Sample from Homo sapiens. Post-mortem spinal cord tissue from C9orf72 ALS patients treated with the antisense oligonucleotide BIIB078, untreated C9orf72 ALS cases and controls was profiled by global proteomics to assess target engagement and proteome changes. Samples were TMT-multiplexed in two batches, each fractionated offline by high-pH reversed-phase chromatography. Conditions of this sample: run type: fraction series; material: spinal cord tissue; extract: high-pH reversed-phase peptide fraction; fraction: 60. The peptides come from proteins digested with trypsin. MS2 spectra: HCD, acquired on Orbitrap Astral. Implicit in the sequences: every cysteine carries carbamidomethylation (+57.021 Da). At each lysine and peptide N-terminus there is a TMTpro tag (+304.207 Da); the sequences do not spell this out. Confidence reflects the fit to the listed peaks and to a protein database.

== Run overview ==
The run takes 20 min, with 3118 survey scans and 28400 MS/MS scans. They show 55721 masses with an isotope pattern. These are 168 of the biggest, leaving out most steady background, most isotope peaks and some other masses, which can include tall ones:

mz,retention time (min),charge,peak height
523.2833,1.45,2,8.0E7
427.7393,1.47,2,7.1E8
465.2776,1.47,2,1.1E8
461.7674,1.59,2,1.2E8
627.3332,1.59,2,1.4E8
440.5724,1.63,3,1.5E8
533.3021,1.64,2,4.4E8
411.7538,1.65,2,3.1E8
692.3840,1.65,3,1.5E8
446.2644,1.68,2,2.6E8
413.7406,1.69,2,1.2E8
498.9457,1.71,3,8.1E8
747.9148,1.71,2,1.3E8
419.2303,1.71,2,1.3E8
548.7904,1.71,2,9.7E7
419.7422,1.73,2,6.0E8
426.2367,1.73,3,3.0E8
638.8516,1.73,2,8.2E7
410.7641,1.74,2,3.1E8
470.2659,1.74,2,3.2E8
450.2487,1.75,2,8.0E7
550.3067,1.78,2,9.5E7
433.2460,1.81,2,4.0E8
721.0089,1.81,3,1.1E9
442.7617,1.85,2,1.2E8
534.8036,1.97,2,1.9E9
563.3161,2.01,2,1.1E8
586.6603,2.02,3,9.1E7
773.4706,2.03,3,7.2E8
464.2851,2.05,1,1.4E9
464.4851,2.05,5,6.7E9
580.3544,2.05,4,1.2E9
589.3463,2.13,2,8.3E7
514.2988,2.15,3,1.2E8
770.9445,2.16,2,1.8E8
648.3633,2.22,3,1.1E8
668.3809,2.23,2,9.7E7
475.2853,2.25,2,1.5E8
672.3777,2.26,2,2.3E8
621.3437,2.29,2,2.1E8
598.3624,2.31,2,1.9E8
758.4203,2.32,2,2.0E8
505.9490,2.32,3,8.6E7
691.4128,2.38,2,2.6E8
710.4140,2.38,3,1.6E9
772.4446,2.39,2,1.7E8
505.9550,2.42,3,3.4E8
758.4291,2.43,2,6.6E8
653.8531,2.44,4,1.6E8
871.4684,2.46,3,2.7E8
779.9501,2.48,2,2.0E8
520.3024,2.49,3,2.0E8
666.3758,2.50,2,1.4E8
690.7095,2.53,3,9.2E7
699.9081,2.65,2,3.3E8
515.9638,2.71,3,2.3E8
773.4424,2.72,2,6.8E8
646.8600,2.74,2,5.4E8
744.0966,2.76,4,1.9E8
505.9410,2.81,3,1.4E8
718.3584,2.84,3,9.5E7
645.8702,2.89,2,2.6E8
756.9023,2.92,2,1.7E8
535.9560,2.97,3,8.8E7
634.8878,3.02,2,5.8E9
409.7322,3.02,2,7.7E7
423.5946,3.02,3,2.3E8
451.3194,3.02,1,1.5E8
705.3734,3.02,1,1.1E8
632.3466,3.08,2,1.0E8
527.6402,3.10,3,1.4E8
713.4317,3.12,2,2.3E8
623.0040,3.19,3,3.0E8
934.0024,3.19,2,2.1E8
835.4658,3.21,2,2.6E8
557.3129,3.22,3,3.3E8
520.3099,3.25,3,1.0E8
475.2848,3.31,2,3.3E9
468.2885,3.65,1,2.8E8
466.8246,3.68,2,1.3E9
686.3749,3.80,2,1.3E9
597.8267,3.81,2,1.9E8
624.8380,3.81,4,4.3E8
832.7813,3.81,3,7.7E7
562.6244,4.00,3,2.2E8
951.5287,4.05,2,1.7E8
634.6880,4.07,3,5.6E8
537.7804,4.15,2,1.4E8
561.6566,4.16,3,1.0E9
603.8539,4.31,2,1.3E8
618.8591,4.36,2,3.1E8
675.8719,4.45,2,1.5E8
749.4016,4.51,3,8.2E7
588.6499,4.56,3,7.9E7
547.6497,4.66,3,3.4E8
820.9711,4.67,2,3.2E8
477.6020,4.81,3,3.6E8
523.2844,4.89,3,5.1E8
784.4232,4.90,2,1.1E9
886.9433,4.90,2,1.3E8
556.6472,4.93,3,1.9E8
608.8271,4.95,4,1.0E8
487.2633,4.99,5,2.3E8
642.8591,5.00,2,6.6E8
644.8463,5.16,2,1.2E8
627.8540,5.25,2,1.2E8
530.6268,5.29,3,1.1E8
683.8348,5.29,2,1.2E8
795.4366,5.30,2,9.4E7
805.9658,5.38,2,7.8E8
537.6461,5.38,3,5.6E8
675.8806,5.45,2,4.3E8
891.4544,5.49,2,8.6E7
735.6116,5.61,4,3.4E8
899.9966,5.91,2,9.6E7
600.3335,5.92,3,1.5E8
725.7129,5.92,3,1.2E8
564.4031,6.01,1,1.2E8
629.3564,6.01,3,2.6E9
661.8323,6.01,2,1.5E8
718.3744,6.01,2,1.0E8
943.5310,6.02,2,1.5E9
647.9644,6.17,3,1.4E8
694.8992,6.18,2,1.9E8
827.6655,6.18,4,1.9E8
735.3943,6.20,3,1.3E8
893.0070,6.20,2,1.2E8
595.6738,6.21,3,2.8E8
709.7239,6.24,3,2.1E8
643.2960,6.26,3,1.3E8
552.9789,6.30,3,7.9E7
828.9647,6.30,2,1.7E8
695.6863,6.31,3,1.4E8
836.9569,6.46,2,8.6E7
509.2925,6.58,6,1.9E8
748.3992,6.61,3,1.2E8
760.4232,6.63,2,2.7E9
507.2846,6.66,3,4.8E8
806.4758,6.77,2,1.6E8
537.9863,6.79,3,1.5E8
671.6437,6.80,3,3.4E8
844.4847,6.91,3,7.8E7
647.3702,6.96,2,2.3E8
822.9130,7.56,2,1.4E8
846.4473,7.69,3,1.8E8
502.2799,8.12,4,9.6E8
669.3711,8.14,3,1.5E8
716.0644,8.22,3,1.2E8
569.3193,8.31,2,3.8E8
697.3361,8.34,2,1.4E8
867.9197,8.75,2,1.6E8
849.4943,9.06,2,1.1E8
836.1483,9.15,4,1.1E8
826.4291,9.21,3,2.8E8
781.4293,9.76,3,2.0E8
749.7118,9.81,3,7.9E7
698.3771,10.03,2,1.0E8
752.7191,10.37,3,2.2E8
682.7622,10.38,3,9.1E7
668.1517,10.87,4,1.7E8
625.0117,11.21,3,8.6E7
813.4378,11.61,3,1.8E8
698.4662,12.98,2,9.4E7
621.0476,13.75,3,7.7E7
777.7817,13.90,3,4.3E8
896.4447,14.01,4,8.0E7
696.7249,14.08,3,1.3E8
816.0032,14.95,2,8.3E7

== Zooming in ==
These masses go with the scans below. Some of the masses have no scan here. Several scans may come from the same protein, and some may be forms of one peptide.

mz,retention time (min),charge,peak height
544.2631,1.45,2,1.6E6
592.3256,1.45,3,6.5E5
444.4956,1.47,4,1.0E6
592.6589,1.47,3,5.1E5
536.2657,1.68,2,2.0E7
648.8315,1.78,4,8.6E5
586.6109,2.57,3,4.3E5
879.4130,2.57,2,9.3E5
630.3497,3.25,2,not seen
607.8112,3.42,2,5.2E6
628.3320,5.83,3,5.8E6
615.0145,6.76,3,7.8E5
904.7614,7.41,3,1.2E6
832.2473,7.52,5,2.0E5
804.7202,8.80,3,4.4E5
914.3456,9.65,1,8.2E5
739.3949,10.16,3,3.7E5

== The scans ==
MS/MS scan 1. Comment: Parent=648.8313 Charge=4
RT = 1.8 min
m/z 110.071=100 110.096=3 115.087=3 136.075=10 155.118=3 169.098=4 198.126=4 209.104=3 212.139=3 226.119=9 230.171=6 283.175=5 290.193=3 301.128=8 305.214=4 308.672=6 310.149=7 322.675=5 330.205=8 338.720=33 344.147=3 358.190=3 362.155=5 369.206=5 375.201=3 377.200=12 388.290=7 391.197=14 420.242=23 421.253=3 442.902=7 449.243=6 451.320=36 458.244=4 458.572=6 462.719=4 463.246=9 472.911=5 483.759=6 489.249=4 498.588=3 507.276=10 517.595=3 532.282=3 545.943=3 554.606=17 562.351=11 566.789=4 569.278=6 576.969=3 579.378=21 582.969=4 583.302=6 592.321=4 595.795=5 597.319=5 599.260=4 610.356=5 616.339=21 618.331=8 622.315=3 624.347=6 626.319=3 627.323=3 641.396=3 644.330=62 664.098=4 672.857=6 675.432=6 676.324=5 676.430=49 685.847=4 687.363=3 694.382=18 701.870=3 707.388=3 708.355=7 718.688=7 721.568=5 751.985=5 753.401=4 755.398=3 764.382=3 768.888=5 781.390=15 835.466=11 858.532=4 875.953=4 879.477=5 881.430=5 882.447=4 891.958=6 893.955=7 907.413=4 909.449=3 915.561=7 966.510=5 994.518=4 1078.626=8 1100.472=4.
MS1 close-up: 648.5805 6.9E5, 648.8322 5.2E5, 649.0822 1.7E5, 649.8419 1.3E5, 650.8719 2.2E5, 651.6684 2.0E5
Suggested sequence: no reliable match

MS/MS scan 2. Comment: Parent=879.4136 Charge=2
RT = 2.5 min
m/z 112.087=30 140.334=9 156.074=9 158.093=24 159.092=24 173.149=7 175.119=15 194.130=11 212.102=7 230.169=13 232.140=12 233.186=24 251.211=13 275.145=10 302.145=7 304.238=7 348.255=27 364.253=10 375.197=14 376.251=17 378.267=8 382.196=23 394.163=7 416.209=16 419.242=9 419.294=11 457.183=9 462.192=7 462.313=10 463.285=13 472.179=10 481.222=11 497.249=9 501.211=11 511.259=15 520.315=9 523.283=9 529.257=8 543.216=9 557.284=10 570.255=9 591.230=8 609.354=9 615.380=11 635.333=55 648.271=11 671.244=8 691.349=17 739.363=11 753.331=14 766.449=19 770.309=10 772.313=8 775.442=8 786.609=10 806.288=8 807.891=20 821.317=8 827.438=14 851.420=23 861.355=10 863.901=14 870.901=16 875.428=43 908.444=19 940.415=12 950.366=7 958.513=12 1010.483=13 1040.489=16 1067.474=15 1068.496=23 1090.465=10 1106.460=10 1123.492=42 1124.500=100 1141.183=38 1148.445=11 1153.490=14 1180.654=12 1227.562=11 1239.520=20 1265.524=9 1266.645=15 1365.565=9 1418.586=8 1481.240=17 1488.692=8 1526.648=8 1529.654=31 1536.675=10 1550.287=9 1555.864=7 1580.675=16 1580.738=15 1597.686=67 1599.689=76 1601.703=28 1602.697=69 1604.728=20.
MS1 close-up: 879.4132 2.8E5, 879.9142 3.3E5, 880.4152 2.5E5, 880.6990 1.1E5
Suggested sequence: ASGDSGAGCWSVSGR
How sure: almost certain
Source protein: Tripeptidyl-peptidase 1 (TPP1, O14773)
Peak annotations: 635.333 (b4), 1123.492 (y11), 112.087 (immonium R-NH3), 348.255 (a1), 159.092 (immonium W), 158.093 (y1-NH3), 376.251 (b1), 691.349 (y6), 870.901 (p-NH3^2), 175.119 (y1), 1067.474 (b9), 463.285 (b2), 232.140 (y2), 648.271 (y13^2), 481.222 (y9-H2O^2), 1106.460 (y11-NH3), 1365.565 (y14-NH3), 302.145 (y3-NH3)

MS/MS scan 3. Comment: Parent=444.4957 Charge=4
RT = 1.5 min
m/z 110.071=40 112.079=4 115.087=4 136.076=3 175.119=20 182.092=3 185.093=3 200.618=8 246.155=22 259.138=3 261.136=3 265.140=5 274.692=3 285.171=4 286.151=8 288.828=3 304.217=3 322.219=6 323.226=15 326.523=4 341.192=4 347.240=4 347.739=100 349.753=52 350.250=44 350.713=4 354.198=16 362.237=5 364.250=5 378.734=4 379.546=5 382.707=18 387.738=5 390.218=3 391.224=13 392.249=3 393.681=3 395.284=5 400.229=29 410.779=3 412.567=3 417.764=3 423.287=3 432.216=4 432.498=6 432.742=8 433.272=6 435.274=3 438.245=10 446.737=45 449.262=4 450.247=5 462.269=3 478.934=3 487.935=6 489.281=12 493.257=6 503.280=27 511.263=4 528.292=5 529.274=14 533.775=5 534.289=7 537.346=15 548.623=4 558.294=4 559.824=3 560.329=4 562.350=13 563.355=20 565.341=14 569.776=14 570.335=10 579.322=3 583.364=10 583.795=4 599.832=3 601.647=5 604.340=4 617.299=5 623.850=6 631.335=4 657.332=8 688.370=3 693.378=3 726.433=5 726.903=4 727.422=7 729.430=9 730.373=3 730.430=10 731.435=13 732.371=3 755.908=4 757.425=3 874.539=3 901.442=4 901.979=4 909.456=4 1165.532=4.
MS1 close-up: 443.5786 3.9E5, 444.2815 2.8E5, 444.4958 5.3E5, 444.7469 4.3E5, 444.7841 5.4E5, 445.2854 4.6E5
Suggested sequence: QHHGQLLEQPQR
How sure: almost certain
Source protein: IQ motif and SEC7 domain-containing protein 3 (IQSEC3, Q9UPP2)
Peak annotations: 446.737 (b5^2), 110.071 (immonium H), 400.229 (y3), 503.280 (b6^2), 175.119 (y1), 382.707 (b4^2), 354.198 (b3^2), 570.335 (b2), 657.332 (y5), 200.618 (y3^2), 286.151 (y2-NH3), 534.289 (b11^3), 433.272 (b1), 528.292 (y4), 511.263 (y4-NH3), 560.329 (b7^2 13C), 688.370 (b9^2), 559.824 (b7^2)

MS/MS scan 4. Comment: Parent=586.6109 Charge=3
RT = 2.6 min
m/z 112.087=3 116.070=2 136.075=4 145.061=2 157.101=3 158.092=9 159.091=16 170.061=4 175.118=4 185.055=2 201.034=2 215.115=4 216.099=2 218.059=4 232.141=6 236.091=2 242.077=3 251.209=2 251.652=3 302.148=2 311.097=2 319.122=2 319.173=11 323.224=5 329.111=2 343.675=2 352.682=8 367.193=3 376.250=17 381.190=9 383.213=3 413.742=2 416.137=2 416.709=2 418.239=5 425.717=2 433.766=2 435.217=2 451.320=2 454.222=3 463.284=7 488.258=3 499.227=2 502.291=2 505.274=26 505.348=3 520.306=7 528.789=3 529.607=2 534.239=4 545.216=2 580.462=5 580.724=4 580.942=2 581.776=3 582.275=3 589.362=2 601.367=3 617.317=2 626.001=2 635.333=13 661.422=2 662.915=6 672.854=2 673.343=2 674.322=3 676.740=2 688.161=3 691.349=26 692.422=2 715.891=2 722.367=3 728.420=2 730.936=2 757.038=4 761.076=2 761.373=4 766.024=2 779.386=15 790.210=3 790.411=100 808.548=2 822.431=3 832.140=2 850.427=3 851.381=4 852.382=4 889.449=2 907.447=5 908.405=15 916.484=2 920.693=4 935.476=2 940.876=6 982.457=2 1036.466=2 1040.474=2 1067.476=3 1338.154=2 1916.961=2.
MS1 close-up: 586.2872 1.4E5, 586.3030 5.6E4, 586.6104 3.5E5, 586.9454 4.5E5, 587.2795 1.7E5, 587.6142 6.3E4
Same neutral mass as scan 2, at another charge and at about the same time. Shared peaks include scan 2's b1, b2, b4, b9, y1, y2 and y6.
Suggested sequence: ASGDSGAGCWSVSGR
How sure: almost certain
Source protein: Tripeptidyl-peptidase 1 (TPP1, O14773)
Peak annotations: 505.274 (y5), 691.349 (y6), 376.250 (b1), 159.091 (immonium W), 908.405 (y8), 779.386 (b6), 635.333 (b4), 319.173 (y3), 158.092 (y1-NH3), 463.284 (b2), 520.306 (b3), 232.141 (y2), 907.447 (b8), 418.239 (y4), 175.118 (y1), 761.373 (b6-H2O), 851.381 (y7), 218.059 (internal GC), 215.115 (y2-NH3), 1067.476 (b9), 822.431 (a7), 674.322 (y6-NH3), 850.427 (b7), 112.087 (immonium R-NH3), 722.367 (b5), 145.061 (internal SG), 216.099 (internal SGA), 1036.466 (y10), 673.343 (y6-H2O), 617.317 (b4-H2O), 302.148 (y3-NH3), 502.291 (b3-H2O), 580.942 (p-NH3^3)

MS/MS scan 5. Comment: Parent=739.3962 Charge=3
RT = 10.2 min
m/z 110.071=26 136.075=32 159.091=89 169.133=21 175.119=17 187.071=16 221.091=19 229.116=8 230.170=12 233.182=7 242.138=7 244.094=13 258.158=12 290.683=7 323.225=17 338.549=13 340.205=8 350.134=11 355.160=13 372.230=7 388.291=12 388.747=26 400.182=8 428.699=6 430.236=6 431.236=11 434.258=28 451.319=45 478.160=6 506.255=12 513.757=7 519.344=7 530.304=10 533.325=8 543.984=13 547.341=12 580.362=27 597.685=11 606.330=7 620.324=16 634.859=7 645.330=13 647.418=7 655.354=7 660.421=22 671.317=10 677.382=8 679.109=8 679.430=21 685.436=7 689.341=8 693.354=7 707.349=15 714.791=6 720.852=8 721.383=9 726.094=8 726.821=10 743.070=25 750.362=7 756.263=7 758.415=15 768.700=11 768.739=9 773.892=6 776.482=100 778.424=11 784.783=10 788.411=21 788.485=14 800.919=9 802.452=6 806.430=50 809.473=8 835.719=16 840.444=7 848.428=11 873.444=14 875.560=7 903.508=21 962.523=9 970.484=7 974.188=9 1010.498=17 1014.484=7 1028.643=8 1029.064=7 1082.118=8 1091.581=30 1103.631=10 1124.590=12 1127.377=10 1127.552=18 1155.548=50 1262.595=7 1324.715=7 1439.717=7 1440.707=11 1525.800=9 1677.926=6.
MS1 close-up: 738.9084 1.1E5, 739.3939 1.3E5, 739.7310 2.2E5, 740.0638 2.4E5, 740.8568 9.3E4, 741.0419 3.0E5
Suggested sequence: EADSVYGEWVPVEK
How sure: almost certain
Source protein: Protein SON (SON, P18583)
Peak annotations: 776.482 (y4), 159.091 (immonium W), 1155.548 (b8), 806.430 (b5), 451.319 (y1), 136.075 (immonium Y), 434.258 (b1), 580.362 (y2), 388.747 (y4^2), 679.430 (y3), 788.411 (b5-H2O), 1127.552 (a8), 620.324 (b3), 707.349 (b4), 778.424 (a5), 350.134 (internal YGE), 1440.707 (b10), 689.341 (b4-H2O), 875.560 (y5), 290.683 (y2^2)

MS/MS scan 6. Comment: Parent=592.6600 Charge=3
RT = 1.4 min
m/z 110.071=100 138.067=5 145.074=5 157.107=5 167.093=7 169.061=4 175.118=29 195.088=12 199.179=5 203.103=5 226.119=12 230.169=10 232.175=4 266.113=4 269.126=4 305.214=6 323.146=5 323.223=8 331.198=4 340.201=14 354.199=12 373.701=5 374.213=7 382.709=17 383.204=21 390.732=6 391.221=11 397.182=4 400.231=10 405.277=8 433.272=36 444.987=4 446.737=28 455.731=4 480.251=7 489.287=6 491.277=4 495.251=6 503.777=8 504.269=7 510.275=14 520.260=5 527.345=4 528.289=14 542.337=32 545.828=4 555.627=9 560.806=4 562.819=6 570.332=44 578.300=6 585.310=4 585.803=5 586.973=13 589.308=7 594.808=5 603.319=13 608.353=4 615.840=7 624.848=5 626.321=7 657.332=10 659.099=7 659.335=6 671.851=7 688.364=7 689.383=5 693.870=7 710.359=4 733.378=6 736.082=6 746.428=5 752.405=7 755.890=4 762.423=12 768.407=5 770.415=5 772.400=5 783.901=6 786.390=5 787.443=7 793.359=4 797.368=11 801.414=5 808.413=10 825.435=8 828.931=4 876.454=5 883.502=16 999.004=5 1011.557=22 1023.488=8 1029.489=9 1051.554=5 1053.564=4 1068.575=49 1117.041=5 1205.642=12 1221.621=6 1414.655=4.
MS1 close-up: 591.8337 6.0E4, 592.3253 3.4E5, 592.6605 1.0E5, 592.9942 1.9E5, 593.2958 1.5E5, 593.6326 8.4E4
Suggested sequence: QHHGQLLEQPQR isolated at M+1
How sure: almost certain
Source protein: IQ motif and SEC7 domain-containing protein 3 (IQSEC3, Q9UPP2)
Peak annotations: 110.071 (immonium H), 1068.575 (y9), 570.332 (b2), 433.272 (b1), 542.337 (a2), 175.118 (y1), 446.737 (b5^2), 1011.557 (y8), 383.204 (y3-NH3), 382.709 (b4^2), 883.502 (y7), 528.289 (y4), 510.275 (y4-H2O), 603.319 (y10^2), 195.088 (internal HG), 1205.642 (y10), 226.119 (internal QP), 354.199 (b3^2), 657.332 (y5), 400.231 (y3), 405.277 (a1), 671.851 (y11^2), 167.093 (internal HG-CO), 688.364 (b9^2), 752.405 (y6-H2O), 305.214 (cleaved tag), 373.701 (b4-H2O^2), 1051.554 (y9-NH3), 157.107 (y1-H2O), 323.146 (internal HGQ), 689.383 (b3-H2O), 594.808 (y10-NH3^2), 770.415 (y6)

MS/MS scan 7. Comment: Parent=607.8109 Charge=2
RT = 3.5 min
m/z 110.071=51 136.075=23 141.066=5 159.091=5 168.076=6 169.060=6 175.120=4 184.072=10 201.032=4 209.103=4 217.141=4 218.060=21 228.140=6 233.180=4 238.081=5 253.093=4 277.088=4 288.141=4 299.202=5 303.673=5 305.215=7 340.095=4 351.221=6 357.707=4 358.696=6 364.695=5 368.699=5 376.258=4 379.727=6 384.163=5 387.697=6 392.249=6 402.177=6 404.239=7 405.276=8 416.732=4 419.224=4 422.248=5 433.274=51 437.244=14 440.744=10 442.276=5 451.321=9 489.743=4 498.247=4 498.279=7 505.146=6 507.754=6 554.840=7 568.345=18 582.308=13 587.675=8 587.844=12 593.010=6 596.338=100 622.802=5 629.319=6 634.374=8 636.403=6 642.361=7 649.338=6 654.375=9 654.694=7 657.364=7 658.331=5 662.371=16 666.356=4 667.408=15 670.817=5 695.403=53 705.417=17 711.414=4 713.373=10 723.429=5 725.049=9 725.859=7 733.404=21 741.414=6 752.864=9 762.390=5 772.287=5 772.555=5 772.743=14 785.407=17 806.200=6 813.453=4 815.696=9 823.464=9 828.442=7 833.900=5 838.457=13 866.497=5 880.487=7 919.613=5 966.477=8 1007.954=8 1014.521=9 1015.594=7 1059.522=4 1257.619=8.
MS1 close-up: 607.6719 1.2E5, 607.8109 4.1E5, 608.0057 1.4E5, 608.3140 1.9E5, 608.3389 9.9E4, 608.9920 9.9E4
Suggested sequence: QYVQGCGV
How sure: highly likely
Source protein: Lysozyme C (LYZ, P61626)
Peak annotations: 596.338 (b2), 695.403 (b3), 433.274 (b1), 136.075 (immonium Y), 568.345 (a2), 667.408 (a3), 823.464 (b4), 405.276 (a1), 880.487 (b5), 305.215 (cleaved tag)
Probably mixed in: DLEAHIDSANK (3+, m/z 607.67): 451.321 (y1), 636.403 (y3), 662.371 (b3), 723.429 (y4), 733.404 (b4), 838.457 (y5)

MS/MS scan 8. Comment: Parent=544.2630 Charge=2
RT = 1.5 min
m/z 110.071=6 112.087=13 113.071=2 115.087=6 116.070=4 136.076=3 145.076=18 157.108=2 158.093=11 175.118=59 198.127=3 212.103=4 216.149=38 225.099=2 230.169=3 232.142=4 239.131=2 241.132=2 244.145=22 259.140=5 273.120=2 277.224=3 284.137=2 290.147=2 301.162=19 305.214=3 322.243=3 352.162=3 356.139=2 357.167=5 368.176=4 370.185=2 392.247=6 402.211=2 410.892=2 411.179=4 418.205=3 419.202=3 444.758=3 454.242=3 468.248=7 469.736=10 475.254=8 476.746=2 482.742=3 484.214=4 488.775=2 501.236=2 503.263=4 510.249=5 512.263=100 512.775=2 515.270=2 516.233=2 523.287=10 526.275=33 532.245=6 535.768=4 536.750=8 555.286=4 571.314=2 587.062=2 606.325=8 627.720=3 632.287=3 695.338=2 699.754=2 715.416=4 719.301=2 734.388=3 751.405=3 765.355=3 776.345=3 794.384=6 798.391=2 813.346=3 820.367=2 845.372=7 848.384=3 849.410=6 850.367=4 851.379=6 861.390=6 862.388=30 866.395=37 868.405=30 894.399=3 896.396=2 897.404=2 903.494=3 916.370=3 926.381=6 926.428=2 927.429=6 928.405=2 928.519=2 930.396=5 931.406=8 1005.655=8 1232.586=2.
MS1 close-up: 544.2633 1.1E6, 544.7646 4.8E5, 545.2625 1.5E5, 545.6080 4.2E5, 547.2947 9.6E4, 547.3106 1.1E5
Suggested sequence: MSM[+15.9949]GADR
How sure: about even
Source protein: Protein SON (SON, P18583), if the peptide is right
Peak annotations: 512.263 (p-CH4SO^2), 175.118 (y1), 112.087 (immonium R-NH3), 158.093 (y1-NH3), 523.287 (b2), 606.325 (b3-CH4SO), 849.410 (b6-CH4SO), 305.214 (cleaved tag), 418.205 (y4), 734.388 (b5-CH4SO), 290.147 (y2), 273.120 (y2-NH3), 798.391 (b5), 157.108 (y1-H2O)

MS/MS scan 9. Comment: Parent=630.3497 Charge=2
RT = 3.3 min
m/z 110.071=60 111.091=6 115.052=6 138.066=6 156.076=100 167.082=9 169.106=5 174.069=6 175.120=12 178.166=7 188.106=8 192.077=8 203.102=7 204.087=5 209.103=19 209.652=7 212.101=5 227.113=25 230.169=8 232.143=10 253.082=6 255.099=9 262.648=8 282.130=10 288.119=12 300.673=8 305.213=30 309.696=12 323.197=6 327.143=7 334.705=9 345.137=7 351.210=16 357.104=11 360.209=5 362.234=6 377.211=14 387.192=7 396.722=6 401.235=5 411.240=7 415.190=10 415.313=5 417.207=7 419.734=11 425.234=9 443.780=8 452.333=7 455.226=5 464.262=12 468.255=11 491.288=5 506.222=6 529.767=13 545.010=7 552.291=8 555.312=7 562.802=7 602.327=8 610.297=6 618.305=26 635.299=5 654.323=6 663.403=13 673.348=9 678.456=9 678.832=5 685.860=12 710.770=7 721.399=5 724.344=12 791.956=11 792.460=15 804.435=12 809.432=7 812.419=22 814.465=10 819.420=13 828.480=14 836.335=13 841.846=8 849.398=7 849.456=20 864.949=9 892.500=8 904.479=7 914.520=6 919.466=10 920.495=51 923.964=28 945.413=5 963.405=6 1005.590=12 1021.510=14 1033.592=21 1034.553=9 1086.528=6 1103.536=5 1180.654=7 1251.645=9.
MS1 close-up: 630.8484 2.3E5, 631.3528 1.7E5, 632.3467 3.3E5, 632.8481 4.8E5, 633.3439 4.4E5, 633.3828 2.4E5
Suggested sequence: GSLTEGALAH
How sure: almost certain
Source protein: LIM and calponin homology domains-containing protein 1 (LIMCH1, Q9UPQ0)
Peak annotations: 156.076 (y1), 110.071 (immonium H), 920.495 (b7), 305.213 (cleaved tag), 227.113 (y2), 1033.592 (b8), 849.456 (b6), 209.103 (y2-H2O), 663.403 (b4), 1005.590 (a8), 288.119 (internal TEG), 468.255 (y5), 892.500 (a7), 411.240 (y4), 362.234 (b1), 138.066 (y1-H2O)

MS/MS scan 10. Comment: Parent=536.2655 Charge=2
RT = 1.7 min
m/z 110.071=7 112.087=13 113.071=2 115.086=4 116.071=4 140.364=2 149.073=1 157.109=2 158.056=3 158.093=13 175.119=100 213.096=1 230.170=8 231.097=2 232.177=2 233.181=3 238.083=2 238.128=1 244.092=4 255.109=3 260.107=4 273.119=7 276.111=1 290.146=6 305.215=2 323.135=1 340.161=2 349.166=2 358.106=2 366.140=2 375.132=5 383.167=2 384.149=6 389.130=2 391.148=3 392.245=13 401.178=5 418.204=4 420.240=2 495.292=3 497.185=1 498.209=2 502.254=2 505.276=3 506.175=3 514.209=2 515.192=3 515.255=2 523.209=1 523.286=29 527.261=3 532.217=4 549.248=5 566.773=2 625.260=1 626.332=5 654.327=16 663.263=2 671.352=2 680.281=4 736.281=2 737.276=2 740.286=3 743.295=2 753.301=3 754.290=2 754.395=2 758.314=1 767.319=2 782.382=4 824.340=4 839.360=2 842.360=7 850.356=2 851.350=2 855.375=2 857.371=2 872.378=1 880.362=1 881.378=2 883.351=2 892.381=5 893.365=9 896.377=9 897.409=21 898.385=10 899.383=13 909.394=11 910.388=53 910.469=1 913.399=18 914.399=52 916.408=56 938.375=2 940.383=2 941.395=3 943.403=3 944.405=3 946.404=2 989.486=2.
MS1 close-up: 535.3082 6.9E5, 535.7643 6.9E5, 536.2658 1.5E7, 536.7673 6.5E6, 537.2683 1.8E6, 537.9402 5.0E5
Suggested sequence: SMMGADR
How sure: about even
Lower-ranked matches: MSMGADR, less likely
These differ by one swap of neighbours.
Peak annotations (top candidate): 175.119 (y1), 523.286 (b2), 897.409 (b6), 654.327 (b3), 112.087 (immonium R-NH3), 158.093 (y1-NH3), 392.245 (b1), 273.119 (y2-NH3), 290.146 (y2), 375.132 (internal MGAD), 401.178 (y4-NH3), 626.332 (a3), 549.248 (y5), 418.204 (y4), 680.281 (y6), 532.217 (y5-NH3), 260.107 (internal MGA), 782.382 (b5), 244.092 (internal GAD), 391.148 (internal MMGA), 495.292 (a2), 505.276 (b2-H2O), 527.261 (p-H2O^2), 754.395 (a5), 305.215 (cleaved tag), 157.109 (y1-H2O), 663.263 (y6-NH3)

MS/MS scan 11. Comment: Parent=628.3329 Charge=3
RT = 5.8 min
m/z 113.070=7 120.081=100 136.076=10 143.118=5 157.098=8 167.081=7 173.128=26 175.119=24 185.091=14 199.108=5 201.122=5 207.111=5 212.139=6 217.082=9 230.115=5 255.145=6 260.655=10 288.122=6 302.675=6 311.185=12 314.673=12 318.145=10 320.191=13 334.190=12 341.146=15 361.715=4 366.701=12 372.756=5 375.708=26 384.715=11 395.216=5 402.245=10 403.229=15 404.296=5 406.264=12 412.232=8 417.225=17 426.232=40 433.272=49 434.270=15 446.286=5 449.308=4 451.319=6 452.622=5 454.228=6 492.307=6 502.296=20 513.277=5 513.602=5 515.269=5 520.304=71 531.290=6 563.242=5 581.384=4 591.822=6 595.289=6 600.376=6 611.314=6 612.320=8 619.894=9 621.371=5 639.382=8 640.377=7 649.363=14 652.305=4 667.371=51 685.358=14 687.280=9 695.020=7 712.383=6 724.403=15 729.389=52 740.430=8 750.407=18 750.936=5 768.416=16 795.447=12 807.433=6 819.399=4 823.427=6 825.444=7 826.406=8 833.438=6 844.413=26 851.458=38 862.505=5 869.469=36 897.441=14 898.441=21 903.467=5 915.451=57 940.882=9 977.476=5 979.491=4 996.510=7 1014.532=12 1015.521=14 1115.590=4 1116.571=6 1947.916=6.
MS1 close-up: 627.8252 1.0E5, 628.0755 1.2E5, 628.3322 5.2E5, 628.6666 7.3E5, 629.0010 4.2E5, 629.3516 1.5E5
Suggested sequence: QSFTTVADTPENLR
How sure: almost certain
Source protein: Isoform 2 of Nebulette (NEBL, O76041-2)
Peak annotations: 120.081 (immonium F), 520.304 (b2), 915.451 (y8), 729.389 (y6), 667.371 (b3), 433.272 (b1), 851.458 (b5-H2O), 869.469 (b5), 173.128 (internal TV-CO), 844.413 (y7), 175.119 (y1), 502.296 (b2-H2O), 750.407 (b4-H2O), 768.416 (b4), 341.146 (internal PEN), 897.441 (y8-H2O), 649.363 (b3-H2O), 314.673 (y5^2), 402.245 (y3), 217.082 (internal DT), 639.382 (a3), 740.430 (a4), 826.406 (y7-H2O), 996.510 (y9-H2O), 611.314 (y5-NH3), 454.228 (internal PENL), 531.290 (y4), 492.307 (a2), 201.122 (internal TV), 513.277 (y4-H2O), 199.108 (internal TP)

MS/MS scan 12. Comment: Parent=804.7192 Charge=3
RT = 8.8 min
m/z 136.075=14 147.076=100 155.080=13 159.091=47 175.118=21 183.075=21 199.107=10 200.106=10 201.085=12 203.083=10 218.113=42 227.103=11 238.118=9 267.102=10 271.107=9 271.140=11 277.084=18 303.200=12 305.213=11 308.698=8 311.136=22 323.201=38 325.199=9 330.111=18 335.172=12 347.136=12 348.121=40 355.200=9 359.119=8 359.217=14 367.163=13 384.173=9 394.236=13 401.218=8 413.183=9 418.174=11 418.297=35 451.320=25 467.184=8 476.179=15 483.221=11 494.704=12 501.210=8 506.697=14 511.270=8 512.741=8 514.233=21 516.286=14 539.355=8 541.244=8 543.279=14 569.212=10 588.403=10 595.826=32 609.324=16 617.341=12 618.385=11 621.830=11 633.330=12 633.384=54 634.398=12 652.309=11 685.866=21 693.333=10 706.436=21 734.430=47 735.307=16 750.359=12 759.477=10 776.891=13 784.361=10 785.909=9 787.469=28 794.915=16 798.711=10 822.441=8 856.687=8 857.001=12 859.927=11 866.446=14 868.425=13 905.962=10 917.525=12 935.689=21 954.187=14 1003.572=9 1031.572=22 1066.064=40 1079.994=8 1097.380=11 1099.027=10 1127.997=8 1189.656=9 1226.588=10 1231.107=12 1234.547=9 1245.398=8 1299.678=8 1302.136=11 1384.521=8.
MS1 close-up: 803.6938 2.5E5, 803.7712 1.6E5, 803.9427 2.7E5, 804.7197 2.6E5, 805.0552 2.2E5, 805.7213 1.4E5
Suggested sequence: ISQTAPEWTAQAMEAQM[+15.9949]AQ
How sure: more likely than not
Lower-ranked matches: ISQTAPEWTAQAM[+15.9949]EAQMAQ, less likely
These differ only in where the modification sits.
Source protein: COP9 signalosome complex subunit 4 (COPS4, Q9BT78)
Peak annotations (top candidate): 147.076 (y1), 633.384 (b3), 159.091 (immonium W), 734.430 (b4), 218.113 (y2), 348.121 (y3-NH3), 418.297 (b1), 787.469 (b5-H2O), 1031.572 (b7), 706.436 (a4), 476.179 (y4-NH3), 347.136 (y3-H2O), 201.085 (y2-NH3), 418.174 (internal AQM[+15.9949]A), 271.140 (internal AQA), 305.213 (cleaved tag), 798.711 (p-H2O^3), 1003.572 (a7), 413.183 (internal PEW)

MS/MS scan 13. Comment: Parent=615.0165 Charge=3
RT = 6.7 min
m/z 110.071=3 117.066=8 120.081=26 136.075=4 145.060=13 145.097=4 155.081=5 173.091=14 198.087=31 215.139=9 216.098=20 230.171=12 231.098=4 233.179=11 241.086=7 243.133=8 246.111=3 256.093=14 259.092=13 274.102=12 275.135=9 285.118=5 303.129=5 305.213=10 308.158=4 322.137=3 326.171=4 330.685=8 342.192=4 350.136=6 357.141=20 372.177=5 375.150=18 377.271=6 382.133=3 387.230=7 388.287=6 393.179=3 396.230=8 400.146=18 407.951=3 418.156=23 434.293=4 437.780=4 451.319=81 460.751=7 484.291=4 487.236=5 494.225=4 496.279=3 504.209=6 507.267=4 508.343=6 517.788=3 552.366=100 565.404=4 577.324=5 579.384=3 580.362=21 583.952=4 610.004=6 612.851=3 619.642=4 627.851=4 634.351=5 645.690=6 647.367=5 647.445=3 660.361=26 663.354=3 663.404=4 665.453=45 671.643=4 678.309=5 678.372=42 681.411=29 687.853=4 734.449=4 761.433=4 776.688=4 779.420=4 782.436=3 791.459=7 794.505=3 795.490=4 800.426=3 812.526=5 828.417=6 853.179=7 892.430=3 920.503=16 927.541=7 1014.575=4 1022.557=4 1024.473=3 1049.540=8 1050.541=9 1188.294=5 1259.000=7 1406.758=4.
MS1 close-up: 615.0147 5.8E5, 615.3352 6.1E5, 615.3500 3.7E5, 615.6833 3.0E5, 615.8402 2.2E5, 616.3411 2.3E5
Suggested sequence: SGGATIEELTEK
How sure: almost certain
Source protein: Protein SON (SON, P18583)
Peak annotations: 451.319 (y1), 678.372 (b5), 681.411 (y3), 660.361 (b5-H2O), 580.362 (y2), 920.503 (b7), 305.213 (cleaved tag), 1050.541 (b8 13C), 1049.540 (b8), 791.459 (b6), 577.324 (b4), 372.177 (internal IEE), 434.293 (y1-NH3), 663.404 (y3-H2O), 517.788 (y6-H2O^2), 794.505 (y4)

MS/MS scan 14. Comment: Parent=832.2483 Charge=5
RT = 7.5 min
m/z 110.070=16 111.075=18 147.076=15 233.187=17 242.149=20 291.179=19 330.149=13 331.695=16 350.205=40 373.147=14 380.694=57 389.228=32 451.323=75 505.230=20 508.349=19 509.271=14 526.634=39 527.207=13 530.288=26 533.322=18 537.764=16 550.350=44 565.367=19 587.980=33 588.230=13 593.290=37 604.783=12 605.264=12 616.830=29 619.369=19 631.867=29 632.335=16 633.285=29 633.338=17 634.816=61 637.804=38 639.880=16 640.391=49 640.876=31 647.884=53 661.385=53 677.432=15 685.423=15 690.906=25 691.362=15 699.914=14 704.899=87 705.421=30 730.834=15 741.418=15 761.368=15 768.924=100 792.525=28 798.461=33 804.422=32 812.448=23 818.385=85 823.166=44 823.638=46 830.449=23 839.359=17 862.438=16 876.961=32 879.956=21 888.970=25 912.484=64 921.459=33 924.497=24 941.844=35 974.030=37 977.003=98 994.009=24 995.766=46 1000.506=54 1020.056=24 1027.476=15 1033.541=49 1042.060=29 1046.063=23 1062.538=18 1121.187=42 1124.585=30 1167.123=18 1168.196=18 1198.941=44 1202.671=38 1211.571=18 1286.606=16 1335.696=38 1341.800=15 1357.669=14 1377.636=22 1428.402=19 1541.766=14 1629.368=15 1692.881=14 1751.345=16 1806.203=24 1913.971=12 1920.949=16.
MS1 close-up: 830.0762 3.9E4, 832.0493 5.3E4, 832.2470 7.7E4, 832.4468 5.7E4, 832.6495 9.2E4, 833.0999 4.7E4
Suggested sequence: EVQADKEQSEAELQVAQQENHHLNLDLK isolated at M+1
How sure: highly likely
Source protein: Calcium-binding and coiled-coil domain-containing protein 1 (CALCOCO1, Q9P1Z2)
Peak annotations: 768.924 (b8^2), 977.003 (b12^2), 704.899 (b7^2), 451.323 (y1), 912.484 (b11^2), 661.385 (b3), 640.391 (b6^2), 1033.541 (b13^2), 1202.671 (y18^2), 876.961 (b10^2), 631.867 (b6-NH3^2), 792.525 (y4), 1046.063 (y15^2), 812.448 (b9^2), 619.369 (internal ADK), 533.322 (b2), 1167.123 (y17^2), 110.070 (immonium H)

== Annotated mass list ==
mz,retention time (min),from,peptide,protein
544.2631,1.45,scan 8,MSM[+15.9949]GADR (only a guess),"SON, if the peptide is right"
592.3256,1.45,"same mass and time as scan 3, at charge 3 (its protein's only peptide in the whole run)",QHHGQLLEQPQR,IQSEC3 (rests on one peptide)
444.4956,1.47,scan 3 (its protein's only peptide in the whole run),QHHGQLLEQPQR,IQSEC3 (rests on one peptide)
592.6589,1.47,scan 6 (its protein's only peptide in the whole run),QHHGQLLEQPQR isolated at M+1,IQSEC3 (rests on one peptide)
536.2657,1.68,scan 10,SMMGADR (only a guess),-
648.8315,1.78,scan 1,unknown,-
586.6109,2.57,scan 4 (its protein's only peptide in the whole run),ASGDSGAGCWSVSGR,TPP1 (rests on one peptide)
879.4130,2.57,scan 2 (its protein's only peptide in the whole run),ASGDSGAGCWSVSGR,TPP1 (rests on one peptide)
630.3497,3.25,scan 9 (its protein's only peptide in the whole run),GSLTEGALAH,LIMCH1 (rests on one peptide)
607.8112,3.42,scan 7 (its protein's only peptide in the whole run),QYVQGCGV,LYZ (rests on one peptide)
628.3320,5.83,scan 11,QSFTTVADTPENLR,NEBL
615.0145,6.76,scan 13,SGGATIEELTEK,SON
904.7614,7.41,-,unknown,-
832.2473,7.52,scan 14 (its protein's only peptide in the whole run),EVQADKEQSEAELQVAQQENHHLNLDLK isolated at M+1,CALCOCO1 (rests on one peptide)
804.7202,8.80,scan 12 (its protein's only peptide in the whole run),ISQTAPEWTAQAMEAQM[+15.9949]AQ (site uncertain),COPS4 (rests on one peptide)
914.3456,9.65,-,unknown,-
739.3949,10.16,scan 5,EADSVYGEWVPVEK,SON

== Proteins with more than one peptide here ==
- Scans 5 and 13: 2 peptides of Protein SON (SON, P18583). These scans cover residues 2097-2108 and 2187-2200 of its 2426 residues. Scan 8 may belong here too.